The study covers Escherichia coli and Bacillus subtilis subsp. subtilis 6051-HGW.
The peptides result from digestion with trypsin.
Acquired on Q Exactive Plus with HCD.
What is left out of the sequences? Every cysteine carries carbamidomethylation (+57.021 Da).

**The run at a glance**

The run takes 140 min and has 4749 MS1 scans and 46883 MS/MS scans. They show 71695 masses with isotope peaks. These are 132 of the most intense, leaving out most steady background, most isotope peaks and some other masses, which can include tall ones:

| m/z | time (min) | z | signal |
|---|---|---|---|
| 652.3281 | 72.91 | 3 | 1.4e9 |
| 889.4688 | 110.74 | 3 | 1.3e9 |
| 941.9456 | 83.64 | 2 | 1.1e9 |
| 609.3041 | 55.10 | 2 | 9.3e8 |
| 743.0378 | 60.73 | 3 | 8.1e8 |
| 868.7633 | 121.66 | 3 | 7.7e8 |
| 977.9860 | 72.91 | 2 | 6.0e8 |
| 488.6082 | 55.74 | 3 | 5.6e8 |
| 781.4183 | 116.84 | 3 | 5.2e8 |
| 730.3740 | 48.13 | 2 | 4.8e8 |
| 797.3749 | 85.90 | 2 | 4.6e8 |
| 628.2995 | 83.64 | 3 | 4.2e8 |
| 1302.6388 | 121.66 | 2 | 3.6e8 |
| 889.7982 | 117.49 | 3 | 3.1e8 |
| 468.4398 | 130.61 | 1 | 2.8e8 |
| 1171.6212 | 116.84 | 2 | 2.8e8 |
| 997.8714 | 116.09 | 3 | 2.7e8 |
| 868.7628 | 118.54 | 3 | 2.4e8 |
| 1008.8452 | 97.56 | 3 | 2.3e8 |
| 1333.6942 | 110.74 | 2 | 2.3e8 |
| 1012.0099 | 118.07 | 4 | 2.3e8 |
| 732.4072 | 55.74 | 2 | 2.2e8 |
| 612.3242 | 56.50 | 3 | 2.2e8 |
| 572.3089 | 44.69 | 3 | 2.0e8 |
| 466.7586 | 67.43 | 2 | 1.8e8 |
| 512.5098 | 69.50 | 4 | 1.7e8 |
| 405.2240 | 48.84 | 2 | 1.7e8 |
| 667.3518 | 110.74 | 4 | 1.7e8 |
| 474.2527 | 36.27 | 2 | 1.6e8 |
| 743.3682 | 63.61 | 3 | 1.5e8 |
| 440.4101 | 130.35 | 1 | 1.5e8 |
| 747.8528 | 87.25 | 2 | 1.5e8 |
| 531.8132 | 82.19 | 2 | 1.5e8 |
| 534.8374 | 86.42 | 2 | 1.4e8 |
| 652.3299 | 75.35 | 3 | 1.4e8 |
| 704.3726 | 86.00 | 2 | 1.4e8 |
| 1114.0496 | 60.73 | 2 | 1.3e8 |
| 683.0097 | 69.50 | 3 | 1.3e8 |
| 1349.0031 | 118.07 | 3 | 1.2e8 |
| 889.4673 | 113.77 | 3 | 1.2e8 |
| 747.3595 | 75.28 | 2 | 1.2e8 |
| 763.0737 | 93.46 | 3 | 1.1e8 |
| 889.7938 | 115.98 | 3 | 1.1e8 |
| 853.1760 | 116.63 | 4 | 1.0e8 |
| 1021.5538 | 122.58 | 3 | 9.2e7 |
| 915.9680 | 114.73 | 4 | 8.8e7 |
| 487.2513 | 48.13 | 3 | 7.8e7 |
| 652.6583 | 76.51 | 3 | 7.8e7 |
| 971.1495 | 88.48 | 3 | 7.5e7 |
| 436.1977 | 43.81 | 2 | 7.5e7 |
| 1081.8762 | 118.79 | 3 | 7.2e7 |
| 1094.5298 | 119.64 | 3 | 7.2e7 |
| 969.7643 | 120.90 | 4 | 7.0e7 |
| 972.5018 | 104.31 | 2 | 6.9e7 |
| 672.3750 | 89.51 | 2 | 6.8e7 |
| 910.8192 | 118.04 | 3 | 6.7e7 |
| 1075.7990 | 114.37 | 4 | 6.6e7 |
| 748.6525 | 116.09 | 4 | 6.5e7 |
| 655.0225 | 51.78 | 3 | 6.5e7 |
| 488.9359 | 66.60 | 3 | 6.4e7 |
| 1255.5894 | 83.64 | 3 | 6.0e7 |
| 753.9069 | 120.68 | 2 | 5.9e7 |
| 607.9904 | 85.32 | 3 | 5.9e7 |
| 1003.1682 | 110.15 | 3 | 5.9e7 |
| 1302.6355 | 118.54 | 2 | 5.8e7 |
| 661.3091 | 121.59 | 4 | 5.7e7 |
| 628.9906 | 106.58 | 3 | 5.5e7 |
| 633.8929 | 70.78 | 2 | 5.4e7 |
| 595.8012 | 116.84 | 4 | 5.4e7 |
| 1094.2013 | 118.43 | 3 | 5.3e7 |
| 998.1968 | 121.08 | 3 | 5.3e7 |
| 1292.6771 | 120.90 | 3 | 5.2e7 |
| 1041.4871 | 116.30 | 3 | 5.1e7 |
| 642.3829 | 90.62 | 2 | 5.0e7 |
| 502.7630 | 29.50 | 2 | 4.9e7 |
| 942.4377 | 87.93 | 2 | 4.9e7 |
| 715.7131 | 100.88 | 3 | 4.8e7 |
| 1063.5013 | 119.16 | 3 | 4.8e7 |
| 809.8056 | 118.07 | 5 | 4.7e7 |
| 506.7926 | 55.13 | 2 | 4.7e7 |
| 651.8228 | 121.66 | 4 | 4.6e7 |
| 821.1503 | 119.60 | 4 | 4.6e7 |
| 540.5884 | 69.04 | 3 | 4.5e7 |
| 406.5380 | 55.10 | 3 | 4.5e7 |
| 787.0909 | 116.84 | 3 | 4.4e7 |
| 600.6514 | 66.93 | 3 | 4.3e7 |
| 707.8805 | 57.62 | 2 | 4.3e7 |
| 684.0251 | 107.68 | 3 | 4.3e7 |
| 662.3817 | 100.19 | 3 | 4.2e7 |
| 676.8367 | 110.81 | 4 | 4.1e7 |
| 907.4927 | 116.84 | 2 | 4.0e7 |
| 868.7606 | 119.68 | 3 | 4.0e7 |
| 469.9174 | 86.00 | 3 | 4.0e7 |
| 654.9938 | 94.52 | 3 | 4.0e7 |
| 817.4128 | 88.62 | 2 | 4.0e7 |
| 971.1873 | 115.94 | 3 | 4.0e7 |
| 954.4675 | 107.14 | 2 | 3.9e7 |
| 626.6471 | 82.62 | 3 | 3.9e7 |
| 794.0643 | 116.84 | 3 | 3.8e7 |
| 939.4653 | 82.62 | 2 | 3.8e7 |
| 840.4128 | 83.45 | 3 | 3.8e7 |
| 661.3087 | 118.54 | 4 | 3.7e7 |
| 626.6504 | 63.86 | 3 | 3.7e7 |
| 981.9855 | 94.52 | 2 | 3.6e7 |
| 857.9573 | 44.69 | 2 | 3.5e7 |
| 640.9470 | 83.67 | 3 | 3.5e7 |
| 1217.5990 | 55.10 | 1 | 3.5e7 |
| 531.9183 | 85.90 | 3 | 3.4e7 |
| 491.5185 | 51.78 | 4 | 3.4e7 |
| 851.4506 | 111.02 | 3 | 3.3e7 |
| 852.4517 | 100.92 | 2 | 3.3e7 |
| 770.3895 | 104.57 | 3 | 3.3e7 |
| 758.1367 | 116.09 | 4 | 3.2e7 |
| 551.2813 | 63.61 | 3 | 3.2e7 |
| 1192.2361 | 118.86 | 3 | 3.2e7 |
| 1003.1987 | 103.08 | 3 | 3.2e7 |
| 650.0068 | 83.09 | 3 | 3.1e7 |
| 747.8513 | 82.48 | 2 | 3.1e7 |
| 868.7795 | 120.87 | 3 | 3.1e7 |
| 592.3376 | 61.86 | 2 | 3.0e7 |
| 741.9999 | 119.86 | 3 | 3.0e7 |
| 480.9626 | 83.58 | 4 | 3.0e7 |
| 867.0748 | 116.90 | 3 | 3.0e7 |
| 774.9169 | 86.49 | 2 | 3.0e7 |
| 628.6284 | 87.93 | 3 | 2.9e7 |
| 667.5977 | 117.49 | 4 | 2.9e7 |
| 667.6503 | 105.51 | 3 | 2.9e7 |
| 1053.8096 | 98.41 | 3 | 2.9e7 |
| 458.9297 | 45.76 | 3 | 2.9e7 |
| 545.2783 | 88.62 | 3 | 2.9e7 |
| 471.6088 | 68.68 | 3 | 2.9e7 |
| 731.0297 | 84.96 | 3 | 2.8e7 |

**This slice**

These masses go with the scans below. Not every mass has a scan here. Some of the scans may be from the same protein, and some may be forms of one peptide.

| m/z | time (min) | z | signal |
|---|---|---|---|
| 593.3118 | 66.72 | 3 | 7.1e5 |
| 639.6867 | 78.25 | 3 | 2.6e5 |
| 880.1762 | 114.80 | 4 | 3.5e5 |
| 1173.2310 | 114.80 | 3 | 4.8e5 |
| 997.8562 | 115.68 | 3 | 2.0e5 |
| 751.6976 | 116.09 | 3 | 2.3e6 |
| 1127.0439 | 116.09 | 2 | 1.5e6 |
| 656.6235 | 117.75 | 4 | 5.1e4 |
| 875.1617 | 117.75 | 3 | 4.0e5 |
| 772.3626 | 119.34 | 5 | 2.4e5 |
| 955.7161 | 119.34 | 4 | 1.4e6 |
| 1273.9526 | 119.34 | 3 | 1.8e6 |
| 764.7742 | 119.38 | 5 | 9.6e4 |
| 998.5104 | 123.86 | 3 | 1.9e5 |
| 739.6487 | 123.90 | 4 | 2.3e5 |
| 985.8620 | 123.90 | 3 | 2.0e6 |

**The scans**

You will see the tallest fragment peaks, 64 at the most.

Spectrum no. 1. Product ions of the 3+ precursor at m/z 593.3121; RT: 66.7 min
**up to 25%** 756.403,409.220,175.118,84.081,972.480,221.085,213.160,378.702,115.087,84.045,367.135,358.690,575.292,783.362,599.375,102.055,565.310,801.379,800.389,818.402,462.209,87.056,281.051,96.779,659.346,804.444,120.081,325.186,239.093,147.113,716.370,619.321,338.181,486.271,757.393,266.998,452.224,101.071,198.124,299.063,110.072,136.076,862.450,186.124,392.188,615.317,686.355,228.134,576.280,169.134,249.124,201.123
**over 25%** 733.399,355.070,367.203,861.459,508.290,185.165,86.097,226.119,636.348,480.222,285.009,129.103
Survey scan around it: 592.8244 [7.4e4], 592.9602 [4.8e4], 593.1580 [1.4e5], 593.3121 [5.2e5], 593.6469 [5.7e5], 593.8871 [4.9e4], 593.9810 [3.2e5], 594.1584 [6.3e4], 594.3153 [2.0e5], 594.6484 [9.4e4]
Top candidate: EFKVEANVGAPQVAYR [0.99]
From: Elongation factor G (fusA, P80868)
Assigned peaks: 175.118 (y1); 338.181 (y2); 409.220 (y3); 508.290 (y4); 636.348 (y5); 733.399 (y6); 367.203 (y6^2+); 804.444 (y7); 861.459 (y8); 818.402 (b7); 392.188 (y3-NH3); 619.321 (y5-NH3); 716.370 (y6-NH3); 358.690 (y6-NH3^2+); 486.271 (b4-H2O); 615.317 (b5-H2O); 686.355 (b6-H2O); 800.389 (b7-H2O); 801.379 (b7-NH3); 102.055 (a1); 249.124 (a2); 198.124 (int(PQ-CO)); 226.119 (int(PQ)); 228.134 (int(QV)); 325.186 (int(PQV)); 84.045 (immonium E-H2O); 84.081 (immonium K-NH3); 87.056 (immonium N); 101.071 (immonium Q); 120.081 (immonium F); 136.076 (immonium Y)

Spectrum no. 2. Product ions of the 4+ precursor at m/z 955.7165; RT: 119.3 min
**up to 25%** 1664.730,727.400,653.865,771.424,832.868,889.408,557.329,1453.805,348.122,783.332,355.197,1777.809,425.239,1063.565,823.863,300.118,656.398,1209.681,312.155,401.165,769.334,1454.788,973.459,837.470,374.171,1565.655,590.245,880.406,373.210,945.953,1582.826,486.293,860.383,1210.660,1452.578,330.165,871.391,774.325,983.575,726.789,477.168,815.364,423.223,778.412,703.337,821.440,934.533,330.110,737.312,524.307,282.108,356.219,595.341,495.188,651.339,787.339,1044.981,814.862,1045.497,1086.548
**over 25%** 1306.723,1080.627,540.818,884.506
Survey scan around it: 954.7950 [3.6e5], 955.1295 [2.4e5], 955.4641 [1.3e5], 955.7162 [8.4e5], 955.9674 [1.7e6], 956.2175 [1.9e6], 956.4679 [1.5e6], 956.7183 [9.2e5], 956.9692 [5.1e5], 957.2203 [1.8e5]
Top candidate: DTTTGDTLCDEKDLVILESMEFPEPVIDVAIEPK [0.99]
From: Elongation factor G (fusA, P80868)
Assigned peaks: 373.210 (y3); 486.293 (y4); 557.329 (y5); 656.398 (y6); 771.424 (y7); 884.506 (y8); 983.575 (y9); 1080.627 (y10); 540.818 (y10^2+); 1209.681 (y11); 1306.723 (y12); 653.865 (y12^2+); 1453.805 (y13); 727.400 (y13^2+); 1582.826 (y14); 1452.578 (b13); 726.789 (b13^2+); 1565.655 (b14); 783.332 (b14^2+); 1664.730 (b15); 832.868 (b15^2+); 1777.809 (b16); 889.408 (b16^2+); 945.953 (b17^2+); 355.197 (y3-H2O); 300.118 (b3-H2O); 401.165 (b4-H2O); 787.339 (b8-H2O); 774.325 (b14-H2O^2+); 823.863 (b15-H2O^2+); 880.406 (b16-H2O^2+); 1044.981 (b19-H2O^2+); 312.155 (int(DTL-H2O)); 330.110 (int(ESM-H2O)); 330.165 (int(DTL)); 348.122 (int(ESM)); 356.219 (int(ILE)); 374.171 (int(EFP)); 423.223 (int(PEPV)); 425.239 (int(PVID)); 477.168 (int(ESME)); 495.188 (int(SMEF)); 524.307 (int(PVIDV)); 595.341 (int(PVIDVA))

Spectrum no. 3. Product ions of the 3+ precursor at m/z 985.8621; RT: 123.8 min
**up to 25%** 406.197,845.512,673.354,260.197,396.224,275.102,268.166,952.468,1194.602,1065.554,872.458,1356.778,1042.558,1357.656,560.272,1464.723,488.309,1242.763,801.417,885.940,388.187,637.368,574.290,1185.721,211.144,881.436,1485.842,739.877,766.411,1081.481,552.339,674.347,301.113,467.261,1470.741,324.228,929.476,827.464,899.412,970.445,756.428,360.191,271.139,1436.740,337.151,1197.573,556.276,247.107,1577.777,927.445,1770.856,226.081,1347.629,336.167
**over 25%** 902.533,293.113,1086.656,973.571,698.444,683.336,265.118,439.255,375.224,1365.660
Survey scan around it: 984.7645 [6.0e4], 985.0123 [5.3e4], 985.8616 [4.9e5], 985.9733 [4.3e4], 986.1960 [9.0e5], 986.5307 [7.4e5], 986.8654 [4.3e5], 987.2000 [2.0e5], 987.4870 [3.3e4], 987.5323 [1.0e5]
Top candidate: EYIPAVQAGLEDALENGVLAGFPLIDIK [0.99]
From: Elongation factor G (fusA, P80868)
Assigned peaks: 260.197 (y2); 375.224 (y3); 488.309 (y4); 698.444 (y6); 845.512 (y7); 902.533 (y8); 973.571 (y9); 1086.656 (y10); 1185.721 (y11); 1356.778 (y13); 1485.842 (y14); 293.113 (b2); 406.197 (b3); 574.290 (b5); 673.354 (b6); 801.417 (b7); 872.458 (b8); 929.476 (b9); 1042.558 (b10); 1357.656 (b13); 1470.741 (b14); 1770.856 (b17); 275.102 (b2-H2O); 388.187 (b3-H2O); 556.276 (b5-H2O); 265.118 (a2); 211.144 (int(IP)); 268.166 (int(PAV)); 271.139 (int(NGV)); 301.113 (int(ENG)); 324.228 (int(PLI)); 396.224 (int(PAVQ)); 439.255 (int(PLID)); 467.261 (int(PAVQA)); 552.339 (int(PLIDI))

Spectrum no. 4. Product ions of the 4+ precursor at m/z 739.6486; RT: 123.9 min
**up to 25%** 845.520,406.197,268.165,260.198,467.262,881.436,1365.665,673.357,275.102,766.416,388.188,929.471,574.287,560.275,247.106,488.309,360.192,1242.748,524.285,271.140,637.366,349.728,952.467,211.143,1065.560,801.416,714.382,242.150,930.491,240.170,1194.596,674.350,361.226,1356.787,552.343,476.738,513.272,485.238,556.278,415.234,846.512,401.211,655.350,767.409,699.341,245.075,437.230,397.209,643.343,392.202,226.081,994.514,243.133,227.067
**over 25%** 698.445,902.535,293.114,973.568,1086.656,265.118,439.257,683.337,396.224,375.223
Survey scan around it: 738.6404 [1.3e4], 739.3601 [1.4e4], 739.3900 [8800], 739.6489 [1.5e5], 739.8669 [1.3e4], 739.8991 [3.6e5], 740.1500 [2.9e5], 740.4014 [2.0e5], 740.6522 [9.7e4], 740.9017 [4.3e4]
Same neutral mass as scan 3, at another charge and at about the same time. Recurring here: that scan's y3, y4, y6, y7, y8, y9, y10 and y13.
Top candidate: EYIPAVQAGLEDALENGVLAGFPLIDIK [0.99]
From: Elongation factor G (fusA, P80868)
Assigned peaks: 260.198 (y2); 375.223 (y3); 488.309 (y4); 698.445 (y6); 349.728 (y6^2+); 845.520 (y7); 902.535 (y8); 973.568 (y9); 1086.656 (y10); 1242.748 (y12); 1356.787 (y13); 293.114 (b2); 406.197 (b3); 574.287 (b5); 673.357 (b6); 801.416 (b7); 929.471 (b9); 275.102 (b2-H2O); 388.188 (b3-H2O); 485.238 (b4-H2O); 556.278 (b5-H2O); 655.350 (b6-H2O); 265.118 (a2); 211.143 (int(IP)); 227.067 (int(ED-H2O)); 242.150 (int(AGL)); 243.133 (int(LE)); 245.075 (int(ED)); 268.165 (int(PAV)); 271.140 (int(NGV)); 396.224 (int(PAVQ)); 415.234 (int(GFPL)); 439.257 (int(PLID)); 467.262 (int(PAVQA)); 524.285 (int(PAVQAG)); 552.343 (int(PLIDI))

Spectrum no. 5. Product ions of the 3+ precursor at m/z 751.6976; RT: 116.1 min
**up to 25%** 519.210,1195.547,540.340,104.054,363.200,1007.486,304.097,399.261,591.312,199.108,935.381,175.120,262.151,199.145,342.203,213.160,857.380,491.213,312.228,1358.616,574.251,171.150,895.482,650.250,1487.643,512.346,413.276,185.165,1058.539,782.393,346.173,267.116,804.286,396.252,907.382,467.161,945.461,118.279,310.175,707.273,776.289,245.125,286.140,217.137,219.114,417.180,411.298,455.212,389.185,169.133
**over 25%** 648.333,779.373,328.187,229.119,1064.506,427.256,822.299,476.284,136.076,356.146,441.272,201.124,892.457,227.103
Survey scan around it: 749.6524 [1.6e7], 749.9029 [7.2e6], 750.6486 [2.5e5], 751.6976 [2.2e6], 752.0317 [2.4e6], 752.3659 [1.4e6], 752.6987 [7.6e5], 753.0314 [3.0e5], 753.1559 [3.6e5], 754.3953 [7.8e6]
Top candidate: VEVVIPEEYMGDIMGDITSR [0.99]
From: Elongation factor G (fusA, P80868)
Assigned peaks: 175.120 (y1); 262.151 (y2); 363.200 (y3); 476.284 (y4); 591.312 (y5); 648.333 (y6); 779.373 (y7); 892.457 (y8); 1007.486 (y9); 1064.506 (y10); 1195.547 (y11); 1358.616 (y12); 1487.643 (y13); 857.380 (y15^2+); 229.119 (b2); 328.187 (b3); 427.256 (b4); 540.340 (b5); 895.482 (b8); 1058.539 (b9); 245.125 (y2-NH3); 346.173 (y3-NH3); 310.175 (b3-H2O); 201.124 (a2); 399.261 (a4); 512.346 (a5); 171.150 (int(VV-CO)); 185.165 (int(VI-CO)); 199.108 (int(PE-CO)); 199.145 (int(VV)); 213.160 (int(VI)); 227.103 (int(PE)); 286.140 (int(GDI)); 304.097 (int(MGD)); 312.228 (int(VVI)); 356.146 (int(PEE)); 417.180 (int(MGDI)); 441.272 (int(EVVI)); 467.161 (int(YMGD)); 519.210 (int(PEEY)); 650.250 (int(PEEYM)); 707.273 (int(PEEYMG)); 104.054 (immonium M); 136.076 (immonium Y)

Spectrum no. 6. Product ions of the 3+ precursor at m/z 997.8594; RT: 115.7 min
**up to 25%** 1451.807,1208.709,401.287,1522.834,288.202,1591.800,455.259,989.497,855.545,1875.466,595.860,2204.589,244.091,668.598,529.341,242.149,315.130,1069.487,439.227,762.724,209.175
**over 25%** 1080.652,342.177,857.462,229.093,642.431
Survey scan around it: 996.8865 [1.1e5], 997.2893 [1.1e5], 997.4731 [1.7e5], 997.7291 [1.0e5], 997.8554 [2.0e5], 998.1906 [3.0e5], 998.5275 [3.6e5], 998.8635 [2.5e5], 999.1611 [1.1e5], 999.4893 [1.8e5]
Top candidate: unidentified
Several fragments fit a peptide of similar m/z: NNILSQASQAMLAQANQQPQNVLQLLR/3 at m/z 997.86, with 229.093 (b2); 288.202 (y2); 342.177 (b3); 401.287 (y3); 455.259 (b4); 642.431 (y5); 855.545 (y7); 1080.652 (y9); 1208.709 (y10)

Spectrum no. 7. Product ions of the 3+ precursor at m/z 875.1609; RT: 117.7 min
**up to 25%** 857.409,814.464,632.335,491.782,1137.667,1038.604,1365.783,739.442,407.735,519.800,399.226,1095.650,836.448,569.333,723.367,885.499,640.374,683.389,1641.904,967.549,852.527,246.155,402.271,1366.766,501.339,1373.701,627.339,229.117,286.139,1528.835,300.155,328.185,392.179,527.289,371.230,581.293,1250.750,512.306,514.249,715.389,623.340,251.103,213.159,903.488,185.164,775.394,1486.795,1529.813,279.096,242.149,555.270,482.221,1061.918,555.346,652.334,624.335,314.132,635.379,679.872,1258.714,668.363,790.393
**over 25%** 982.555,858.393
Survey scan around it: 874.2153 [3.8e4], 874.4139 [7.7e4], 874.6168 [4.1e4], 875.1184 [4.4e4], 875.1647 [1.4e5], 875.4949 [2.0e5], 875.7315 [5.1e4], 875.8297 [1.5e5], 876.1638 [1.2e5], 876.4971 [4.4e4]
Top candidate: NKGVQLVLDAVLDYLPAPTDVAAIK [0.99]
From: Elongation factor G (fusA, P80868)
Assigned peaks: 402.271 (y4); 501.339 (y5); 814.464 (y8); 407.735 (y8^2+); 885.499 (y9); 982.555 (y10); 491.782 (y10^2+); 1095.650 (y11); 1258.714 (y12); 1486.795 (y14); 527.289 (b5); 640.374 (b6); 739.442 (b7); 852.527 (b8); 967.549 (b9); 1038.604 (b10); 519.800 (b10^2+); 1137.667 (b11); 569.333 (b11^2+); 1250.750 (b12); 1365.783 (b13); 683.389 (b13^2+); 1528.835 (b14); 1641.904 (b15); 399.226 (y8-NH3^2+); 623.340 (b6-NH3); 185.164 (int(LV-CO)); 213.159 (int(LV)); 229.117 (int(LD)); 242.149 (int(QL)); 251.103 (int(DY-CO)); 279.096 (int(DY)); 286.139 (int(DAV)); 300.155 (int(LDA)); 314.132 (int(PTD)); 328.185 (int(VLD)); 392.179 (int(LDY)); 482.221 (int(PAPTD)); 581.293 (int(PAPTDV))

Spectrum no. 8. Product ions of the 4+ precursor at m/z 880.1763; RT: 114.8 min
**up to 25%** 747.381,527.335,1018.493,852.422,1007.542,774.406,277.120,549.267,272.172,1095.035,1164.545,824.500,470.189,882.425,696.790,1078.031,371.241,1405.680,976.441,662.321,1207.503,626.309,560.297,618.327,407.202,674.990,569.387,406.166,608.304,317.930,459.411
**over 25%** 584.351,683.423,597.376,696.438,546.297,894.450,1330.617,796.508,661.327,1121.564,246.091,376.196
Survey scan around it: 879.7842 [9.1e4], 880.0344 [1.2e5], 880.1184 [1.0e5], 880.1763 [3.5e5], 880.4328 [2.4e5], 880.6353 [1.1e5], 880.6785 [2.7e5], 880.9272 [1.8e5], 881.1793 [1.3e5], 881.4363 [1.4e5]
Top candidate: GQFGHVWIEFEPNEEGAGFEFENAIVGGVVPR [0.90]
From: Elongation factor G (fusA, P80868)
Assigned peaks: 272.172 (y2); 371.241 (y3); 527.335 (y5); 584.351 (y6); 683.423 (y7); 796.508 (y8); 626.309 (b6); 1330.617 (b11); 608.304 (b6-H2O); 406.166 (int(EFE)); 470.189 (int(EPNE))

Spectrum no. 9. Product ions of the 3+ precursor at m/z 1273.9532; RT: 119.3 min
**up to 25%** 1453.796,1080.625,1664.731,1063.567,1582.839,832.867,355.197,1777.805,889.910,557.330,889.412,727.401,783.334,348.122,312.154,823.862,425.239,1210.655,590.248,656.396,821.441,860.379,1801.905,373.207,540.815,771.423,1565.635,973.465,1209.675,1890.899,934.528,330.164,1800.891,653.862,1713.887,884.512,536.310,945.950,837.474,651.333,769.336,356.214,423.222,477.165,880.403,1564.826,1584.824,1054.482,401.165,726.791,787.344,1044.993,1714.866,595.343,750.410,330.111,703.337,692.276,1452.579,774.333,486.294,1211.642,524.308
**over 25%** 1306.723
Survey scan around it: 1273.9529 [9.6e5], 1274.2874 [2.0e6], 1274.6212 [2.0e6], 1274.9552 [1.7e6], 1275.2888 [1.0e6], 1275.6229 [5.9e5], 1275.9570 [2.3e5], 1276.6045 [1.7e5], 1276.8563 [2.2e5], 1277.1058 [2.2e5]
Same neutral mass as scan 2, at another charge and at about the same time. Recurring here: that scan's y10, y10^2+, y11, y12, y12^2+, y13, y13^2+ and y14.
Top candidate: DTTTGDTLCDEKDLVILESMEFPEPVIDVAIEPK [0.99]
From: Elongation factor G (fusA, P80868)
Assigned peaks: 373.207 (y3); 486.294 (y4); 557.330 (y5); 656.396 (y6); 771.423 (y7); 884.512 (y8); 1080.625 (y10); 540.815 (y10^2+); 1209.675 (y11); 1306.723 (y12); 653.862 (y12^2+); 1453.796 (y13); 727.401 (y13^2+); 1582.839 (y14); 1713.887 (y15); 1800.891 (y16); 692.276 (b7); 1452.579 (b13); 726.791 (b13^2+); 783.334 (b14^2+); 1664.731 (b15); 832.867 (b15^2+); 1777.805 (b16); 889.412 (b16^2+); 1890.899 (b17); 945.950 (b17^2+); 355.197 (y3-H2O); 1564.826 (y14-H2O); 401.165 (b4-H2O); 787.344 (b8-H2O); 774.333 (b14-H2O^2+); 823.862 (b15-H2O^2+); 880.403 (b16-H2O^2+); 1044.993 (b19-H2O^2+); 312.154 (int(DTL-H2O)); 330.111 (int(ESM-H2O)); 330.164 (int(DTL)); 348.122 (int(ESM)); 356.214 (int(ILE)); 423.222 (int(PEPV)); 425.239 (int(PVID)); 477.165 (int(ESME)); 524.308 (int(PVIDV)); 536.310 (int(PEPVI)); 595.343 (int(PVIDVA)); 651.333 (int(PEPVID)); 889.910 (b16^2+ iso1); 1801.905 (y16 iso1)

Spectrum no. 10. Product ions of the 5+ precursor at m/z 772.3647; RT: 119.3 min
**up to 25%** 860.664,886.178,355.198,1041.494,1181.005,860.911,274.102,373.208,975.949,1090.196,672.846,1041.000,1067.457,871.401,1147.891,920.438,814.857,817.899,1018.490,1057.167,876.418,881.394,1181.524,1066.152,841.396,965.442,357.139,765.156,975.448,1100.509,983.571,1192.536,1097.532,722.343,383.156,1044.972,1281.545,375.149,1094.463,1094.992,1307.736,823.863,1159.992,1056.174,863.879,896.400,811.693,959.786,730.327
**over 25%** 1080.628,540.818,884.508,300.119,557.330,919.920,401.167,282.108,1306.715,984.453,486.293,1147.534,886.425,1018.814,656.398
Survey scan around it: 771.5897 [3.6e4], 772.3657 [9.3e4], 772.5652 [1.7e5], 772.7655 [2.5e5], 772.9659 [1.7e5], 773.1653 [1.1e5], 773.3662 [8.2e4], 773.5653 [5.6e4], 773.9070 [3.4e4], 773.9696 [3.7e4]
Top candidate: DTTTGDTLCDEKDLVILESMEFPEPVIDVAIEPK + a calcium ion in place of two protons (+37.947 Da) (site open) [0.40] or none of these [0.60]
From: Elongation factor G (fusA, P80868), if the peptide is right
Assigned peaks: 373.208 (y3); 486.293 (y4); 557.330 (y5); 656.398 (y6); 884.508 (y8); 983.571 (y9); 1080.628 (y10); 540.818 (y10^2+); 1306.715 (y12); 876.418 (y15^2+); 919.920 (y16^2+); 984.453 (y17^2+); 1041.000 (y18^2+); 1097.532 (y19^2+); 1018.490 (y26^3+); 1056.174 (y27^3+); 355.198 (y3-H2O); 975.448 (y17-H2O^2+); 975.949 (y17-NH3^2+); 300.119 (b3-H2O); 401.167 (b4-H2O); 823.863 (b15-H2O^2+); 1044.972 (b19-H2O^2+); 274.102 (int(TGD)); 375.149 (int(TTGD)); 1041.494 (y18^2+ iso1)

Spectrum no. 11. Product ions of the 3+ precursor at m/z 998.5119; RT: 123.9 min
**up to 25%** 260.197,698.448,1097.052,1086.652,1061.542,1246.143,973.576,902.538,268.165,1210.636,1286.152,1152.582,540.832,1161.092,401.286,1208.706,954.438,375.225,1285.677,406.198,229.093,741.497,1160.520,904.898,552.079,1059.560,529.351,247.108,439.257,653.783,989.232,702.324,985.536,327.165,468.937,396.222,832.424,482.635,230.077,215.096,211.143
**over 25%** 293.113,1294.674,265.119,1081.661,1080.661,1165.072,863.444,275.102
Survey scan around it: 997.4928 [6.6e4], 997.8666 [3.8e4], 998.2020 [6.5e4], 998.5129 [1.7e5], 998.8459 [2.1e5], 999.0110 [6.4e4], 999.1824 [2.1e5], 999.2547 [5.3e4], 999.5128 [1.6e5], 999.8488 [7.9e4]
Top candidate: EYIPAVQAGLEDALENGVLAGFPLIDIK, carrying a calcium ion in place of two protons (+37.947 Da) at an undetermined site [0.40] or none of these [0.60]
From: Elongation factor G (fusA, P80868), if the peptide is right
Assigned peaks: 260.197 (y2); 375.225 (y3); 698.448 (y6); 902.538 (y8); 973.576 (y9); 1086.652 (y10); 1061.542 (y20^2+); 1097.052 (y21^2+); 1161.092 (y22^2+); 1210.636 (y23^2+); 1246.143 (y24^2+); 1294.674 (y25^2+); 863.444 (y25^3+); 293.113 (b2); 406.198 (b3); 1152.582 (y22-NH3^2+); 1285.677 (y25-H2O^2+); 1286.152 (y25-NH3^2+); 275.102 (b2-H2O); 265.119 (a2); 211.143 (int(IP)); 268.165 (int(PAV)); 396.222 (int(PAVQ)); 439.257 (int(PLID))

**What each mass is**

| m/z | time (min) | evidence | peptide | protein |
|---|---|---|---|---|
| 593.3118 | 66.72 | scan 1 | EFKVEANVGAPQVAYR | fusA |
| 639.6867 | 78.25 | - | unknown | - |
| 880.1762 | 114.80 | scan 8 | GQFGHVWIEFEPNEEGAGFEFENAIVGGVVPR | fusA |
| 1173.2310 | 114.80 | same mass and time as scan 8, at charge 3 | GQFGHVWIEFEPNEEGAGFEFENAIVGGVVPR | fusA |
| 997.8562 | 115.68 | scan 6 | unknown | - |
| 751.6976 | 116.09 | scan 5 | VEVVIPEEYMGDIMGDITSR | fusA |
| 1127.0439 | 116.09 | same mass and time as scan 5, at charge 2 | VEVVIPEEYMGDIMGDITSR | fusA |
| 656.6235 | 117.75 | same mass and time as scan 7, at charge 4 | NKGVQLVLDAVLDYLPAPTDVAAIK | fusA |
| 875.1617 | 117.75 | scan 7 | NKGVQLVLDAVLDYLPAPTDVAAIK | fusA |
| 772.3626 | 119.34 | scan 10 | DTTTGDTLCDEKDLVILESMEFPEPVIDVAIEPK with a calcium ion in place of two protons (+37.947 Da) (unlocalised) (only a guess) | fusA, if the peptide is right |
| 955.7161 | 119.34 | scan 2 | DTTTGDTLCDEKDLVILESMEFPEPVIDVAIEPK | fusA |
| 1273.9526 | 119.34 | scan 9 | DTTTGDTLCDEKDLVILESMEFPEPVIDVAIEPK | fusA |
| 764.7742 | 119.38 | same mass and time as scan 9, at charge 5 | DTTTGDTLCDEKDLVILESMEFPEPVIDVAIEPK | fusA |
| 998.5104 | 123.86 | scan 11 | EYIPAVQAGLEDALENGVLAGFPLIDIK and a calcium ion in place of two protons (+37.947 Da), position not fixed by the fragments (only a guess) | fusA, if the peptide is right |
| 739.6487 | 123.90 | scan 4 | EYIPAVQAGLEDALENGVLAGFPLIDIK | fusA |
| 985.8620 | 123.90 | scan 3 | EYIPAVQAGLEDALENGVLAGFPLIDIK | fusA |

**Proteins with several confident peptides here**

- Scans 1, 2, 3, 4, 5, 7, 8 and 9: 6 peptides of Elongation factor G (fusA, P80868). These scans cover residues 264-288, 381-414, 467-482, 503-562 and 606-625 of its 692 residues. Scans 10 and 11 may belong here too.